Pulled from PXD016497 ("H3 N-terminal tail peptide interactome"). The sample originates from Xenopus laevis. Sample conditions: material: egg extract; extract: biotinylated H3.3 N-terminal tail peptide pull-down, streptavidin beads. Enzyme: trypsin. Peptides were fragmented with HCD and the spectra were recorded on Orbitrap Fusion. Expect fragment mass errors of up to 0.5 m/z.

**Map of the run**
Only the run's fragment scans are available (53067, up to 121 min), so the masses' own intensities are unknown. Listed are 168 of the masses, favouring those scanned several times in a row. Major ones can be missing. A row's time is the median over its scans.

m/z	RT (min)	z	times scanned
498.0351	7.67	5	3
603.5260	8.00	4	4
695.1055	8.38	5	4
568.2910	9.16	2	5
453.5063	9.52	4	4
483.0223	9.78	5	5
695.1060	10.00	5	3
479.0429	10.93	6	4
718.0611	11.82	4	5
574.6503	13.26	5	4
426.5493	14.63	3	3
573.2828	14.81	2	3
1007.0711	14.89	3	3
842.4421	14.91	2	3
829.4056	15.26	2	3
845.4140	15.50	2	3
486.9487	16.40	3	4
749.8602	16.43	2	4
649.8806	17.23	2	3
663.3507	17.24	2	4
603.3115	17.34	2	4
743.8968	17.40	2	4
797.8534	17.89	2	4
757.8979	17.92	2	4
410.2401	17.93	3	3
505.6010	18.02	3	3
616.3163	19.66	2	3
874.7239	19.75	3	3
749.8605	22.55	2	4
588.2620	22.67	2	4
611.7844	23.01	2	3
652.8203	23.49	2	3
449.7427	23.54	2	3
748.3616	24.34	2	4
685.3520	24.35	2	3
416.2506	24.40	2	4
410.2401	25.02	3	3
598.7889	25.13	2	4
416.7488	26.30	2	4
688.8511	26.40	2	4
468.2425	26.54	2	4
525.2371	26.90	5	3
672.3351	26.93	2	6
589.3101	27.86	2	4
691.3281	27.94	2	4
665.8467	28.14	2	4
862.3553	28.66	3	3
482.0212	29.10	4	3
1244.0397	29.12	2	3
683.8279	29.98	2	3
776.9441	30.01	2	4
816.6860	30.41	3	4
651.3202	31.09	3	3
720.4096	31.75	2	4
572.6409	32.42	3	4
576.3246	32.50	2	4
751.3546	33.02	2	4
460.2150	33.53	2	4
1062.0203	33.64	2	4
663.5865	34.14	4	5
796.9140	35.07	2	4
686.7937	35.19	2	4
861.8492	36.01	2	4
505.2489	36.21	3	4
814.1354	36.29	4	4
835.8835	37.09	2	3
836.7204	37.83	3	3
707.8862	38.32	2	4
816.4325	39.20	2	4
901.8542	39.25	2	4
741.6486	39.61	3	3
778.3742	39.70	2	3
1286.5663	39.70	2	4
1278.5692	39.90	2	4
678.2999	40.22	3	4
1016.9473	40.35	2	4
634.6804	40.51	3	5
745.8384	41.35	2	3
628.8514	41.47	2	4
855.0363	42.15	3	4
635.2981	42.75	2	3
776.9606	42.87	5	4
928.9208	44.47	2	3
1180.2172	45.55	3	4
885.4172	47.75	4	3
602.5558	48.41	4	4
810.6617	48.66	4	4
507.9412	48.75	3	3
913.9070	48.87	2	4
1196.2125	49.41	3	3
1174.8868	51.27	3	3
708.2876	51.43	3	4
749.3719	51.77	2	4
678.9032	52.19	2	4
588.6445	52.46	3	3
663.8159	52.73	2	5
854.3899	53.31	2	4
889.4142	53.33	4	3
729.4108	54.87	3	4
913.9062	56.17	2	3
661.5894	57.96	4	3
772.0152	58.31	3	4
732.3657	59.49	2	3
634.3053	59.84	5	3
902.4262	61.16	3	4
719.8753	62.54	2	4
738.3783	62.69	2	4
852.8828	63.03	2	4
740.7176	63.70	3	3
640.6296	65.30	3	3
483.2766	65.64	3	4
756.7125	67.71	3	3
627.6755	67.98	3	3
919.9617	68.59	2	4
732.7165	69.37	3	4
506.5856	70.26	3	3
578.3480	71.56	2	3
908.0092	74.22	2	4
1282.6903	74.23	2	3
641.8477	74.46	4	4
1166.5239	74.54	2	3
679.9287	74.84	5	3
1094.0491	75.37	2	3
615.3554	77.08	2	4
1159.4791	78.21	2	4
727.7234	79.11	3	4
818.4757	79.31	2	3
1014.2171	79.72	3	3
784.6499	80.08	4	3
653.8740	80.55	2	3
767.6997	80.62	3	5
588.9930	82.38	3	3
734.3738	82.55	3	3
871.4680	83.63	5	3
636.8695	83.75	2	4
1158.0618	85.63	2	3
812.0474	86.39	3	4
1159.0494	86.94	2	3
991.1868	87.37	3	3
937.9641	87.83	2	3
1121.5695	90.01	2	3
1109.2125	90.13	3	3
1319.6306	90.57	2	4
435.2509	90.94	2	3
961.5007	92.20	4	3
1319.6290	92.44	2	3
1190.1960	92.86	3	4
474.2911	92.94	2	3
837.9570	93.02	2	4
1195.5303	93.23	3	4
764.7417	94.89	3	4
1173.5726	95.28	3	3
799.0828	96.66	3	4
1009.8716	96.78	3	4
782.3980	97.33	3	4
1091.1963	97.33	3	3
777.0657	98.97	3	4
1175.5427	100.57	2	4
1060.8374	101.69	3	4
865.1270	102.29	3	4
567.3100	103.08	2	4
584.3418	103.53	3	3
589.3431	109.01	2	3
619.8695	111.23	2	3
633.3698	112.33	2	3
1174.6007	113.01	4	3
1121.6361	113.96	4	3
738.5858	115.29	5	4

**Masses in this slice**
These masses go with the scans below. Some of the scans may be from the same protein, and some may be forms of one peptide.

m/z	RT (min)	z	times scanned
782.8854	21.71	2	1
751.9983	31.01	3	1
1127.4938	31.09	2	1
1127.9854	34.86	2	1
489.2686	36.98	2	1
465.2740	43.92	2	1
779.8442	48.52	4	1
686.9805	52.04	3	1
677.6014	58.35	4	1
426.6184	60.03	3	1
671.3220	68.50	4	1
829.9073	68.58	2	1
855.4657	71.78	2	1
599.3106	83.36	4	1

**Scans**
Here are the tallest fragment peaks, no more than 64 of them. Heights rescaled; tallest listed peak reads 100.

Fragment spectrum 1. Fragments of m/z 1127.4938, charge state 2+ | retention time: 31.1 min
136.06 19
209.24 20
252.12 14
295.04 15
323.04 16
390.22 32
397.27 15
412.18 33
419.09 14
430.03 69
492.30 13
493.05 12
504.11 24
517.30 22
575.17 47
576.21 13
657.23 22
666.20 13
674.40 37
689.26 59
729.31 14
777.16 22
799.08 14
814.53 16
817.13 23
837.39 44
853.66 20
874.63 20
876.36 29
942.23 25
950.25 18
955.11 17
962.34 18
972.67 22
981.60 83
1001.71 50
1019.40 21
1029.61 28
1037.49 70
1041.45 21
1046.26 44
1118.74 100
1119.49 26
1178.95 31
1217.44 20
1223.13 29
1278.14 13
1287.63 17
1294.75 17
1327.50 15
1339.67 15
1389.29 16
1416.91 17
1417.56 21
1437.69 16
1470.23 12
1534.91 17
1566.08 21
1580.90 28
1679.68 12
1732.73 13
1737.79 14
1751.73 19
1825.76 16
Candidates, best first:
1. YEHSGDGAGSAGQSLYVANHAY	confident
Peaks accounted for: 390.22 = y(3) +HAY, 504.11 = y(4) +N, 575.17 = y(5) +A, 674.40 = y(6) +V, 837.39 = y(7) +Y, 950.25 = y(8) +L, 1037.49 = y(9) +S, 1437.69 = y(14), 1737.79 = y(18), 981.60 = y(20)²⁺ +HS, 1046.26 = y(21)²⁺ +E, 430.03 = b(3) +YEH, 517.30 = b(4) +S, 689.26 = b(6) +GD, 817.13 = b(8) +GA, 1217.44 = b(13), 1417.56 = b(15) +SL, 1580.90 = b(16) +Y, 1679.68 = b(17) +V, 1001.71 = b(20)²⁺ +ANH, 657.23 = y(6)-NH3, 1019.40 = y(9)-H2O, 972.67 = y(20)-H2O²⁺, 412.18 = b(3)-H2O, 1287.63 = b(14)-NH3, 1732.73 = b(18)-H2O, 1118.74 = prec-H2O²⁺, 576.21 = y(5) isotope

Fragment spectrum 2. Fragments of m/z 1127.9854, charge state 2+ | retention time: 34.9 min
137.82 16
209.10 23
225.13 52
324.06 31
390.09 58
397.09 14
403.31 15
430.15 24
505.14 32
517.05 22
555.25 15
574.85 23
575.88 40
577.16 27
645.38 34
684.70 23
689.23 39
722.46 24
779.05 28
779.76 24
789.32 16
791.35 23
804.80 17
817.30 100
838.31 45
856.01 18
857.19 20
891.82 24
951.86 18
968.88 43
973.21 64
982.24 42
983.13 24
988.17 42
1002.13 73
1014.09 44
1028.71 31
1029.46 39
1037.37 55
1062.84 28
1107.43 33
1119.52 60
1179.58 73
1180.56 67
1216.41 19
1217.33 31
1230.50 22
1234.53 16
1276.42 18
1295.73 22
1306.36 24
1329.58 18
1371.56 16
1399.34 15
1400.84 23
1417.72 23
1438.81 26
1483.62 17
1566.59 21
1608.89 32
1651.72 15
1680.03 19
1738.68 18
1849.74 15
Compared with scan 1, the neutral mass is about 0.98 Da heavier. The peaks in common include scan 1's b(3), b(4), b(6), b(8), b(13), b(20)²⁺ and y(3).
Candidates, best first:
1. YEHSGDGAGSAGQSLYVAN(+0.98)HAY	confident
Peaks accounted for: 390.09 = y(3) +HAY, 505.14 = y(4) +N(+0.98), 838.31 = y(7) +YVA, 1566.59 = y(16), 1738.68 = y(18) +GD, 982.24 = y(20)²⁺ +HS, 430.15 = b(3) +YEH, 517.05 = b(4) +S, 689.23 = b(6) +GD, 817.30 = b(8) +GA, 1217.33 = b(13), 1002.13 = b(20)²⁺, 789.32 = a(8), 1276.42 = a(14), 1651.72 = a(17), 1037.37 = b(21)²⁺ or y(21)-H2O²⁺

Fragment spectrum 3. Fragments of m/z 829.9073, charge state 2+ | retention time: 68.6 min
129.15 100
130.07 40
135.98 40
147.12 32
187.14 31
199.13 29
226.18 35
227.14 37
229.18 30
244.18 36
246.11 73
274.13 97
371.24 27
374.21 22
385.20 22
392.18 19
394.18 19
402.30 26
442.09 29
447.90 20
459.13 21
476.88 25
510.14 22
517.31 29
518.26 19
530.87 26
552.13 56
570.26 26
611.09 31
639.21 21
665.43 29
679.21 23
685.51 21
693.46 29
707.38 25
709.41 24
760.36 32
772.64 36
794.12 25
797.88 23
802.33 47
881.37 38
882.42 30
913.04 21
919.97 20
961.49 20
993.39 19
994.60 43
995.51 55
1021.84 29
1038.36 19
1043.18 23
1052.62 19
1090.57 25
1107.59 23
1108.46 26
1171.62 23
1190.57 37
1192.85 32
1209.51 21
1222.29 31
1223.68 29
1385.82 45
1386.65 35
Candidates, best first:
1. SWYDILNKESFEK	confident
Peaks accounted for: 147.12 = y(1) +K, 510.14 = y(4) +SFE, 639.21 = y(5) +E, 881.37 = y(7) +NK, 994.60 = y(8) +L, 1107.59 = y(9) +I, 1385.82 = y(11) +YD, 693.46 = y(11)²⁺, 274.13 = b(2) +SW, 552.13 = b(4) +YD, 665.43 = b(5) +I, 129.15 = y(1)-H2O, 1090.57 = y(9)-NH3, 760.36 = b(6)-H2O, 246.11 = a(2), 135.98 = Y immonium, 1386.65 = y(11) isotope

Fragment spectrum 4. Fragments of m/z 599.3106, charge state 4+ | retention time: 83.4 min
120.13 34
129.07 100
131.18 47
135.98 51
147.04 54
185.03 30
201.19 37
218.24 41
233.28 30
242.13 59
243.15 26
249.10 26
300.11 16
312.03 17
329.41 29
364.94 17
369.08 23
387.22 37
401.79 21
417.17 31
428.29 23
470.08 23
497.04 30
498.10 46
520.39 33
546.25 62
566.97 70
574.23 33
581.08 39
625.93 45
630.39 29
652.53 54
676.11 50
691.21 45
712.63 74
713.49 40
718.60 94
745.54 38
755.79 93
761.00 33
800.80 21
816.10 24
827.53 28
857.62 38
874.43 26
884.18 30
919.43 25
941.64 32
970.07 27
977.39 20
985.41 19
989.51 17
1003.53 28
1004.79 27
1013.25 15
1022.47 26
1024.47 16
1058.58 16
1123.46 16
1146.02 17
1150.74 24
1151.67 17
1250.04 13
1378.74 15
Candidates, best first:
1. LQEAADLFKEVFEEAKEAQAK	confident
Peaks accounted for: 147.04 = y(1) +K, 218.24 = y(2) +A, 417.17 = y(4) +AQ, 546.25 = y(5) +E, 745.54 = y(7) +AK, 874.43 = y(8) +E, 1003.53 = y(9) +E, 1150.74 = y(10) +F, 1378.74 = y(12) +EV, 827.53 = y(14)²⁺ +FK, 884.18 = y(15)²⁺ +L, 941.64 = y(16)²⁺ +D, 977.39 = y(17)²⁺ +A, 718.60 = y(19)³⁺ +EA, 242.13 = b(2) +LQ, 761.00 = b(13)²⁺, 989.51 = b(17)²⁺, 129.07 = y(1)-H2O, 985.41 = y(9)-H2O, 120.13 = F immonium, 1151.67 = y(10) isotope

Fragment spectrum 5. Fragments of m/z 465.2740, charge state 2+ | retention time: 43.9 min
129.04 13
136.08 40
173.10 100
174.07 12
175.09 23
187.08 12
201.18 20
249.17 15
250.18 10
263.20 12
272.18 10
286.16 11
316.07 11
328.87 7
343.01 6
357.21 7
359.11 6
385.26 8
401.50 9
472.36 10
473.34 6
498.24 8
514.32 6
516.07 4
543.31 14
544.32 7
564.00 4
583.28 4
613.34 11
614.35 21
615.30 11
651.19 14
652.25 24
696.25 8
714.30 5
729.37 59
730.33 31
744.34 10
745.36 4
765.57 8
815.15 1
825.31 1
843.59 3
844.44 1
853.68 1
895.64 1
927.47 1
Candidates, best first:
1. SLDAAAIIR	confident
Peaks accounted for: 175.09 = y(1) +R, 472.36 = y(4) +AII, 543.31 = y(5) +A, 272.18 = y(5)²⁺, 614.35 = y(6) +A, 729.37 = y(7) +D, 201.18 = b(2) +SL, 316.07 = b(3) +D, 173.10 = a(2), 359.11 = a(4), 544.32 = y(5) isotope, 730.33 = y(7) isotope

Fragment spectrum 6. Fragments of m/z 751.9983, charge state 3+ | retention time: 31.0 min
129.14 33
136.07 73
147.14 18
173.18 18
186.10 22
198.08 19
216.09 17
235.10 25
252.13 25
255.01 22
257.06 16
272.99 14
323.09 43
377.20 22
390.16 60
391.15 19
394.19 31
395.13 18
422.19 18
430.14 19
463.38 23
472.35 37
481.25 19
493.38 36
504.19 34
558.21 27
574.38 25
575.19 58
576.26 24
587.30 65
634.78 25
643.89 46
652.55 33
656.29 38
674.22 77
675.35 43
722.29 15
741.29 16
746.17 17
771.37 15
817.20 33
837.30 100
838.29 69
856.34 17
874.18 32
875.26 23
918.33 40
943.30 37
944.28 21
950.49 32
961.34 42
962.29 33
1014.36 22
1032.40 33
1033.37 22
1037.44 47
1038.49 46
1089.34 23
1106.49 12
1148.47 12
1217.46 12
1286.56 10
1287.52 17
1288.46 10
Same neutral mass as scan 1, in a different charge state and at about the same time. Recurring here: scan 1's b(13), y(3), y(4), y(5), y(6), y(7), y(8) and y(9).
Candidates, best first:
1. YEHSGDGAGSAGQSLYVANHAY	confident
Peaks accounted for: 390.16 = y(3) +HAY, 504.19 = y(4) +N, 575.19 = y(5) +A, 674.22 = y(6) +V, 837.30 = y(7) +Y, 950.49 = y(8) +L, 1037.44 = y(9) +S, 147.14 = b(2)²⁺ +YE, 430.14 = b(3) +H, 746.17 = b(7), 817.20 = b(8) +A, 874.18 = b(9) +G, 961.34 = b(10) +S, 481.25 = b(10)²⁺, 1032.40 = b(11) +A, 1089.34 = b(12) +G, 1217.46 = b(13) +Q, 652.55 = b(14)²⁺ +S, 235.10 = y(2)-H2O, 558.21 = y(5)-NH3, 656.29 = y(6)-H2O, 1148.47 = y(10)-NH3, 856.34 = b(9)-H2O, 943.30 = b(10)-H2O, 1014.36 = b(11)-H2O, 643.89 = b(14)-H2O²⁺, 136.07 = Y immonium, 391.15 = y(3) isotope, 576.26 = y(5) isotope, 675.35 = y(6) isotope, 838.29 = y(7) isotope, 944.28 = b(10)-H2O isotope, 962.29 = b(10) isotope, 1033.37 = b(11) isotope

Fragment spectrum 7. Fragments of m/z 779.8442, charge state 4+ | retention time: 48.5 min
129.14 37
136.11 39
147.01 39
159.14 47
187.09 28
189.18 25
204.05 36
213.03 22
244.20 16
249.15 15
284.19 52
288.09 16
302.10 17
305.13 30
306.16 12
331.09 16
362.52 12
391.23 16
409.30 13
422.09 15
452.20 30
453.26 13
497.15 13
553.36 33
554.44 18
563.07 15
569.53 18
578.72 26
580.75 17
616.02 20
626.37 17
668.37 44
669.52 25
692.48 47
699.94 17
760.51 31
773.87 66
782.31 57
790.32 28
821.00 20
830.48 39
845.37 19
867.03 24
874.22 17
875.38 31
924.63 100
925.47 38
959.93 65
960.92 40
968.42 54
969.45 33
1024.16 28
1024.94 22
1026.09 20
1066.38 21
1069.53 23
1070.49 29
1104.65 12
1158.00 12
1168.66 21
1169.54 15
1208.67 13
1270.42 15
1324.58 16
Candidates, best first:
1. STIYTGSHDGHINYWDAETGENDTFTGK	confident
Peaks accounted for: 147.01 = y(1) +K, 204.05 = y(2) +G, 305.13 = y(3) +T, 452.20 = y(4) +F, 553.36 = y(5) +T, 668.37 = y(6) +D, 782.31 = y(7) +N, 968.42 = y(9) +GE, 1069.53 = y(10) +T, 699.94 = y(18)³⁺, 189.18 = b(2) +ST, 302.10 = b(3) +I, 578.72 = b(11)²⁺, 692.48 = b(13)²⁺ +IN, 773.87 = b(14)²⁺ +Y, 867.03 = b(15)²⁺ +W, 959.93 = b(17)²⁺ +DA, 129.14 = y(1)-H2O, 187.09 = y(2)-NH3, 288.09 = y(3)-NH3, 924.63 = y(16)²⁺ or b(16)²⁺, 1066.38 = b(19)-NH3²⁺ or b(19)-H2O²⁺, 136.11 = Y immonium, 159.14 = W immonium, 669.52 = y(6) isotope, 969.45 = y(9) isotope

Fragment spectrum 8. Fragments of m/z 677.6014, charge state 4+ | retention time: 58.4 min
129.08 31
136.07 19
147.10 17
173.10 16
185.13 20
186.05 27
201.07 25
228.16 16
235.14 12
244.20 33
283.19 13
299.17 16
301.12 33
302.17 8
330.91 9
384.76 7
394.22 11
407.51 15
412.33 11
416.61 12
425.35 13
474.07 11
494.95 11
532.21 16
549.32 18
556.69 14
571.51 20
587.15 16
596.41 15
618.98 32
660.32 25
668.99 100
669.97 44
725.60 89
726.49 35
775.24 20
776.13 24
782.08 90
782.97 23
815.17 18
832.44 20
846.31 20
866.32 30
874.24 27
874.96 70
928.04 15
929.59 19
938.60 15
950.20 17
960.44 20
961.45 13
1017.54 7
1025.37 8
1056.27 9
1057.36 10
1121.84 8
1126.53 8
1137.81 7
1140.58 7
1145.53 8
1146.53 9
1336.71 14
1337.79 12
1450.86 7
Candidates, best first:
1. LRDFQDGQGQLIYYERPDLVGPK	confident
Peaks accounted for: 147.10 = y(1) +K, 244.20 = y(2) +P, 301.12 = y(3) +G, 1336.71 = y(11), 668.99 = y(11)²⁺, 782.08 = y(13)²⁺ +LI, 846.31 = y(14)²⁺ +Q, 874.96 = y(15)²⁺ +G, 938.60 = y(16)²⁺ +Q, 532.21 = b(4), 660.32 = b(5) +Q, 330.91 = b(5)²⁺, 832.44 = b(7) +DG, 416.61 = b(7)²⁺, 960.44 = b(8) +Q, 1017.54 = b(9) +G, 1145.53 = b(10) +Q, 129.08 = y(1)-H2O, 283.19 = y(3)-H2O, 929.59 = y(16)-H2O²⁺, 725.60 = y(12)²⁺ or y(7), 775.24 = b(6) or y(20)³⁺, 136.07 = Y immonium, 961.45 = b(8) isotope, 1337.79 = y(11) isotope

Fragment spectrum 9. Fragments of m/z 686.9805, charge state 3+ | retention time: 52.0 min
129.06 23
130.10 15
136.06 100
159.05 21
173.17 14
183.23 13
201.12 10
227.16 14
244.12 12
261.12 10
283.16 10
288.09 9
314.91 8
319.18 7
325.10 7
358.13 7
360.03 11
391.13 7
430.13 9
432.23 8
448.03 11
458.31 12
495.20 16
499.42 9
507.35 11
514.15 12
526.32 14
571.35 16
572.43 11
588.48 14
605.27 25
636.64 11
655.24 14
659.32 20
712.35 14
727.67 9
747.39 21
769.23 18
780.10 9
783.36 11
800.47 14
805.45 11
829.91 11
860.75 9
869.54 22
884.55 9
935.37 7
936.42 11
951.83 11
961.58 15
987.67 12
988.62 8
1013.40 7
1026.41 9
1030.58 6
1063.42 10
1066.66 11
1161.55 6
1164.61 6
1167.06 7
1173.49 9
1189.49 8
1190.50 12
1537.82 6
Candidates, best first:
1. TGYSLNSFYDQKEYMGR	confident
Peaks accounted for: 526.32 = y(4), 655.24 = y(5) +E, 783.36 = y(6) +K, 1026.41 = y(8) +DQ, 514.15 = y(8)²⁺, 1189.49 = y(9) +Y, 712.35 = y(11)²⁺ +SF, 1537.82 = y(12) +N, 769.23 = y(12)²⁺, 869.54 = y(14)²⁺ +SL, 159.05 = b(2) +TG, 391.13 = b(4)-H2O, 136.06 = Y immonium

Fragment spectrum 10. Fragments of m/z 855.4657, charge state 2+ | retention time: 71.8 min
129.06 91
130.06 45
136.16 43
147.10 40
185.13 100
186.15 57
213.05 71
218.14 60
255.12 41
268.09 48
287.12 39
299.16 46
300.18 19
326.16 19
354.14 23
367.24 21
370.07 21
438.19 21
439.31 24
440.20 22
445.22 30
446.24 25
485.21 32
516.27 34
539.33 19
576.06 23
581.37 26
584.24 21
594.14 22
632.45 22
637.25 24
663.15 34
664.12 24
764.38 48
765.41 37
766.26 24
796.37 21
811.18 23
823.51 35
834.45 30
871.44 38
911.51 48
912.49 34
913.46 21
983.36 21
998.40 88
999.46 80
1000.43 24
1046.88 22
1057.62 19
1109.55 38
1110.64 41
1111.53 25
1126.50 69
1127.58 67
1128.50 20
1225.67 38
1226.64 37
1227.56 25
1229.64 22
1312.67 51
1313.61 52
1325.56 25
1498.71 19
Candidates, best first:
1. VLGQSVQSFTFANIAK	confident
Peaks accounted for: 147.10 = y(1) +K, 218.14 = y(2) +A, 445.22 = y(4) +NI, 516.27 = y(5) +A, 764.38 = y(7) +TF, 911.51 = y(8) +F, 998.40 = y(9) +S, 1126.50 = y(10) +Q, 1225.67 = y(11) +V, 1312.67 = y(12) +S, 213.05 = b(2) +VL, 485.21 = b(5) +GQS, 584.24 = b(6) +V, 129.06 = y(1)-H2O, 185.13 = a(2), 912.49 = y(8) isotope, 1226.64 = y(11) isotope, 1313.61 = y(12) isotope

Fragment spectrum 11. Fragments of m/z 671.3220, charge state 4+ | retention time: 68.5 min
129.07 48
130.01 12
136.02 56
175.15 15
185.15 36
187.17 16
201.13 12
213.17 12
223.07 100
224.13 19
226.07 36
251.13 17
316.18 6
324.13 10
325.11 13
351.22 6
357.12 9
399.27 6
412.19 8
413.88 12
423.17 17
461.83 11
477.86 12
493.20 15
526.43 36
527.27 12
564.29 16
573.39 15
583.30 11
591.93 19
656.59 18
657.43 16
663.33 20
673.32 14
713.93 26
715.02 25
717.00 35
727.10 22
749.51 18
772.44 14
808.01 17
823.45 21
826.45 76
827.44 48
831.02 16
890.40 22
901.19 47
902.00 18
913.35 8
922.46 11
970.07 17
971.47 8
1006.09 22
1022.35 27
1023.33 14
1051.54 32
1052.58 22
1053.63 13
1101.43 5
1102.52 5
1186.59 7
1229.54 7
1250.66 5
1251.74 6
Candidates, best first:
1. SYVWHAYDYADEMPKPEQLAIR	confident
Peaks accounted for: 175.15 = y(1) +R, 826.45 = y(7), 413.88 = y(7)²⁺, 477.86 = y(8)²⁺ +K, 1051.54 = y(9) +P, 526.43 = y(9)²⁺, 591.93 = y(10)²⁺ +M, 656.59 = y(11)²⁺ +E, 713.93 = y(12)²⁺ +D, 749.51 = y(13)²⁺ +A, 831.02 = y(14)²⁺ +Y, 970.07 = y(16)²⁺ +YD, 251.13 = b(2) +SY, 673.32 = b(5) +VWH, 1022.35 = b(8) +AYD, 583.30 = y(5)-NH3, 223.07 = a(2), 136.02 = Y immonium, 827.44 = y(7) isotope, 1023.33 = b(8) isotope, 1052.58 = y(9) isotope

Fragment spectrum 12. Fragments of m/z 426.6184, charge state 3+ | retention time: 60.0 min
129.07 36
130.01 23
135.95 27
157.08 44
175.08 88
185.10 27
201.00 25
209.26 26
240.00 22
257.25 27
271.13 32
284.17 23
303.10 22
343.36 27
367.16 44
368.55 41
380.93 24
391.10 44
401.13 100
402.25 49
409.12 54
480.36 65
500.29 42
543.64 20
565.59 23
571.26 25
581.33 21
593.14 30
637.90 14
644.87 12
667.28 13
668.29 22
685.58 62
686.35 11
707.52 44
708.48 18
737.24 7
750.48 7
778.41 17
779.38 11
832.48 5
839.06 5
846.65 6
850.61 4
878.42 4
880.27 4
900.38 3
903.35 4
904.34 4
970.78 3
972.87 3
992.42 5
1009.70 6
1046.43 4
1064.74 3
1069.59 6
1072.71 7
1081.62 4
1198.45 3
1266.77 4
Candidates, best first:
1. RPLLLNAVLLR	confident
Peaks accounted for: 175.08 = y(1) +R, 401.13 = y(3) +LL, 201.00 = y(3)²⁺, 500.29 = y(4) +V, 571.26 = y(5) +A, 685.58 = y(6) +N, 343.36 = y(6)²⁺, 367.16 = b(3) +RPL, 480.36 = b(4) +L, 593.14 = b(5) +L, 707.52 = b(6) +N, 778.41 = b(7) +A, 157.08 = y(1)-H2O, 271.13 = y(2)-NH3, 668.29 = y(6)-NH3, 380.93 = b(7)-H2O²⁺, 129.07 = a(1), 708.48 = b(6) isotope, 779.38 = b(7) isotope

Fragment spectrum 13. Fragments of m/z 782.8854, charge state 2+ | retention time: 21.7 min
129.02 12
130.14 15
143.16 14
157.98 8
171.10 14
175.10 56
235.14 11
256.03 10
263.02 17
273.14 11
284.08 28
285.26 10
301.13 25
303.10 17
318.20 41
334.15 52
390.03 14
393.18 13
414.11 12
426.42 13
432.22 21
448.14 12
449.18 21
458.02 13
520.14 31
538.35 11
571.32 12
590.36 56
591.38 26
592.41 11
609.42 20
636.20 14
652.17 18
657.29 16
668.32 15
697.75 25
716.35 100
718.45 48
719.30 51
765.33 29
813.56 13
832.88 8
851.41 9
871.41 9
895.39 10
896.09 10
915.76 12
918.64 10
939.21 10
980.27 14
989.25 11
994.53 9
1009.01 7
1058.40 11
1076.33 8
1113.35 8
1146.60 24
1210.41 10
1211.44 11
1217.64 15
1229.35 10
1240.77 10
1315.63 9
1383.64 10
Candidates, best first:
1. GILAADESVGSM(+15.99)DKR	fairly confident
Peaks accounted for: 175.10 = y(1) +R, 303.10 = y(2) +K, 652.17 = y(5) +SM(+15.99)D, 448.14 = y(8)²⁺ +SVG, 1210.41 = y(11) +ADE, 697.75 = y(13)²⁺ +LA, 171.10 = b(2) +GI, 284.08 = b(3) +L, 157.98 = y(1)-NH3, 256.03 = a(3), 895.39 = y(8) or b(10)-H2O

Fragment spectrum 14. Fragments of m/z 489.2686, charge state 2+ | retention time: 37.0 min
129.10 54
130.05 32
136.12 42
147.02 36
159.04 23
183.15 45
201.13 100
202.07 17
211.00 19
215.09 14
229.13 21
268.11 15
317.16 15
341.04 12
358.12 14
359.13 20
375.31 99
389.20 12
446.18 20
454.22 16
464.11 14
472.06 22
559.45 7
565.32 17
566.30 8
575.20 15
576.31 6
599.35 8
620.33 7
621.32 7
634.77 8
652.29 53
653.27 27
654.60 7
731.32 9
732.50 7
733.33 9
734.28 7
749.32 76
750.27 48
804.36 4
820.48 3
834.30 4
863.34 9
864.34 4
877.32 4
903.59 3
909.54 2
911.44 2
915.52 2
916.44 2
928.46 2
Candidates, best first:
1. EVPSTFGIK	confident
Peaks accounted for: 147.02 = y(1) +K, 317.16 = y(3) +GI, 464.11 = y(4) +F, 565.32 = y(5) +T, 652.29 = y(6) +S, 749.32 = y(7) +P, 375.31 = y(7)²⁺, 229.13 = b(2) +EV, 129.10 = y(1)-H2O, 446.18 = y(4)-H2O, 731.32 = y(7)-H2O, 211.00 = b(2)-H2O, 201.13 = a(2), 566.30 = y(5) isotope, 653.27 = y(6) isotope

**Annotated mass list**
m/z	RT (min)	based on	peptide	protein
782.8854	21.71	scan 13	GILAADESVGSM(+15.99)DKR	aldoc.L
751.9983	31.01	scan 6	YEHSGDGAGSAGQSLYVANHAY	aldoc.L
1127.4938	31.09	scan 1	YEHSGDGAGSAGQSLYVANHAY	aldoc.L
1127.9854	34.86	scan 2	YEHSGDGAGSAGQSLYVAN(+0.98)HAY	aldoc.L
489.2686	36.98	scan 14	EVPSTFGIK	ranbp2.L
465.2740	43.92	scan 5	SLDAAAIIR	xab2.L
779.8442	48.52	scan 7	STIYTGSHDGHINYWDAETGENDTFTGK	wdr1-a
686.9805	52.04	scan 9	TGYSLNSFYDQKEYMGR	ranbp2.L
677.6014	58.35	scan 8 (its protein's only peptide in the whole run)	LRDFQDGQGQLIYYERPDLVGPK	Uncharacterized protein LOC108711265 isoform X1 (A0A1L8GZR0) (rests on one peptide)
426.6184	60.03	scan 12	RPLLLNAVLLR	xab2.L
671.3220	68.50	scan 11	SYVWHAYDYADEMPKPEQLAIR	ranbp2.L
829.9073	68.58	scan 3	SWYDILNKESFEK	supt16h
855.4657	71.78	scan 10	VLGQSVQSFTFANIAK	a variant or close relative of ranbp2.L
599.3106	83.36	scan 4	LQEAADLFKEVFEEAKEAQAK	ranbp2.L

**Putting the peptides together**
- Scans 1, 2, 6 and 13: 2 peptides of Fructose-bisphosphate aldolase (aldoc.L, Q9PSX0). These scans cover residues 29-43 and 343-364 of its 364 residues.
- Scans 4, 9, 10, 11 and 14: 5 peptides of Nuclear pore complex protein Nup153 (ranbp2.L, A0A8J1MB46) or of its close relatives.
- Scans 5 and 12: 2 peptides of Pre-mRNA-splicing factor SYF1 (xab2.L, A0JPH9). These scans cover residues 228-236 and 332-342 of its 838 residues.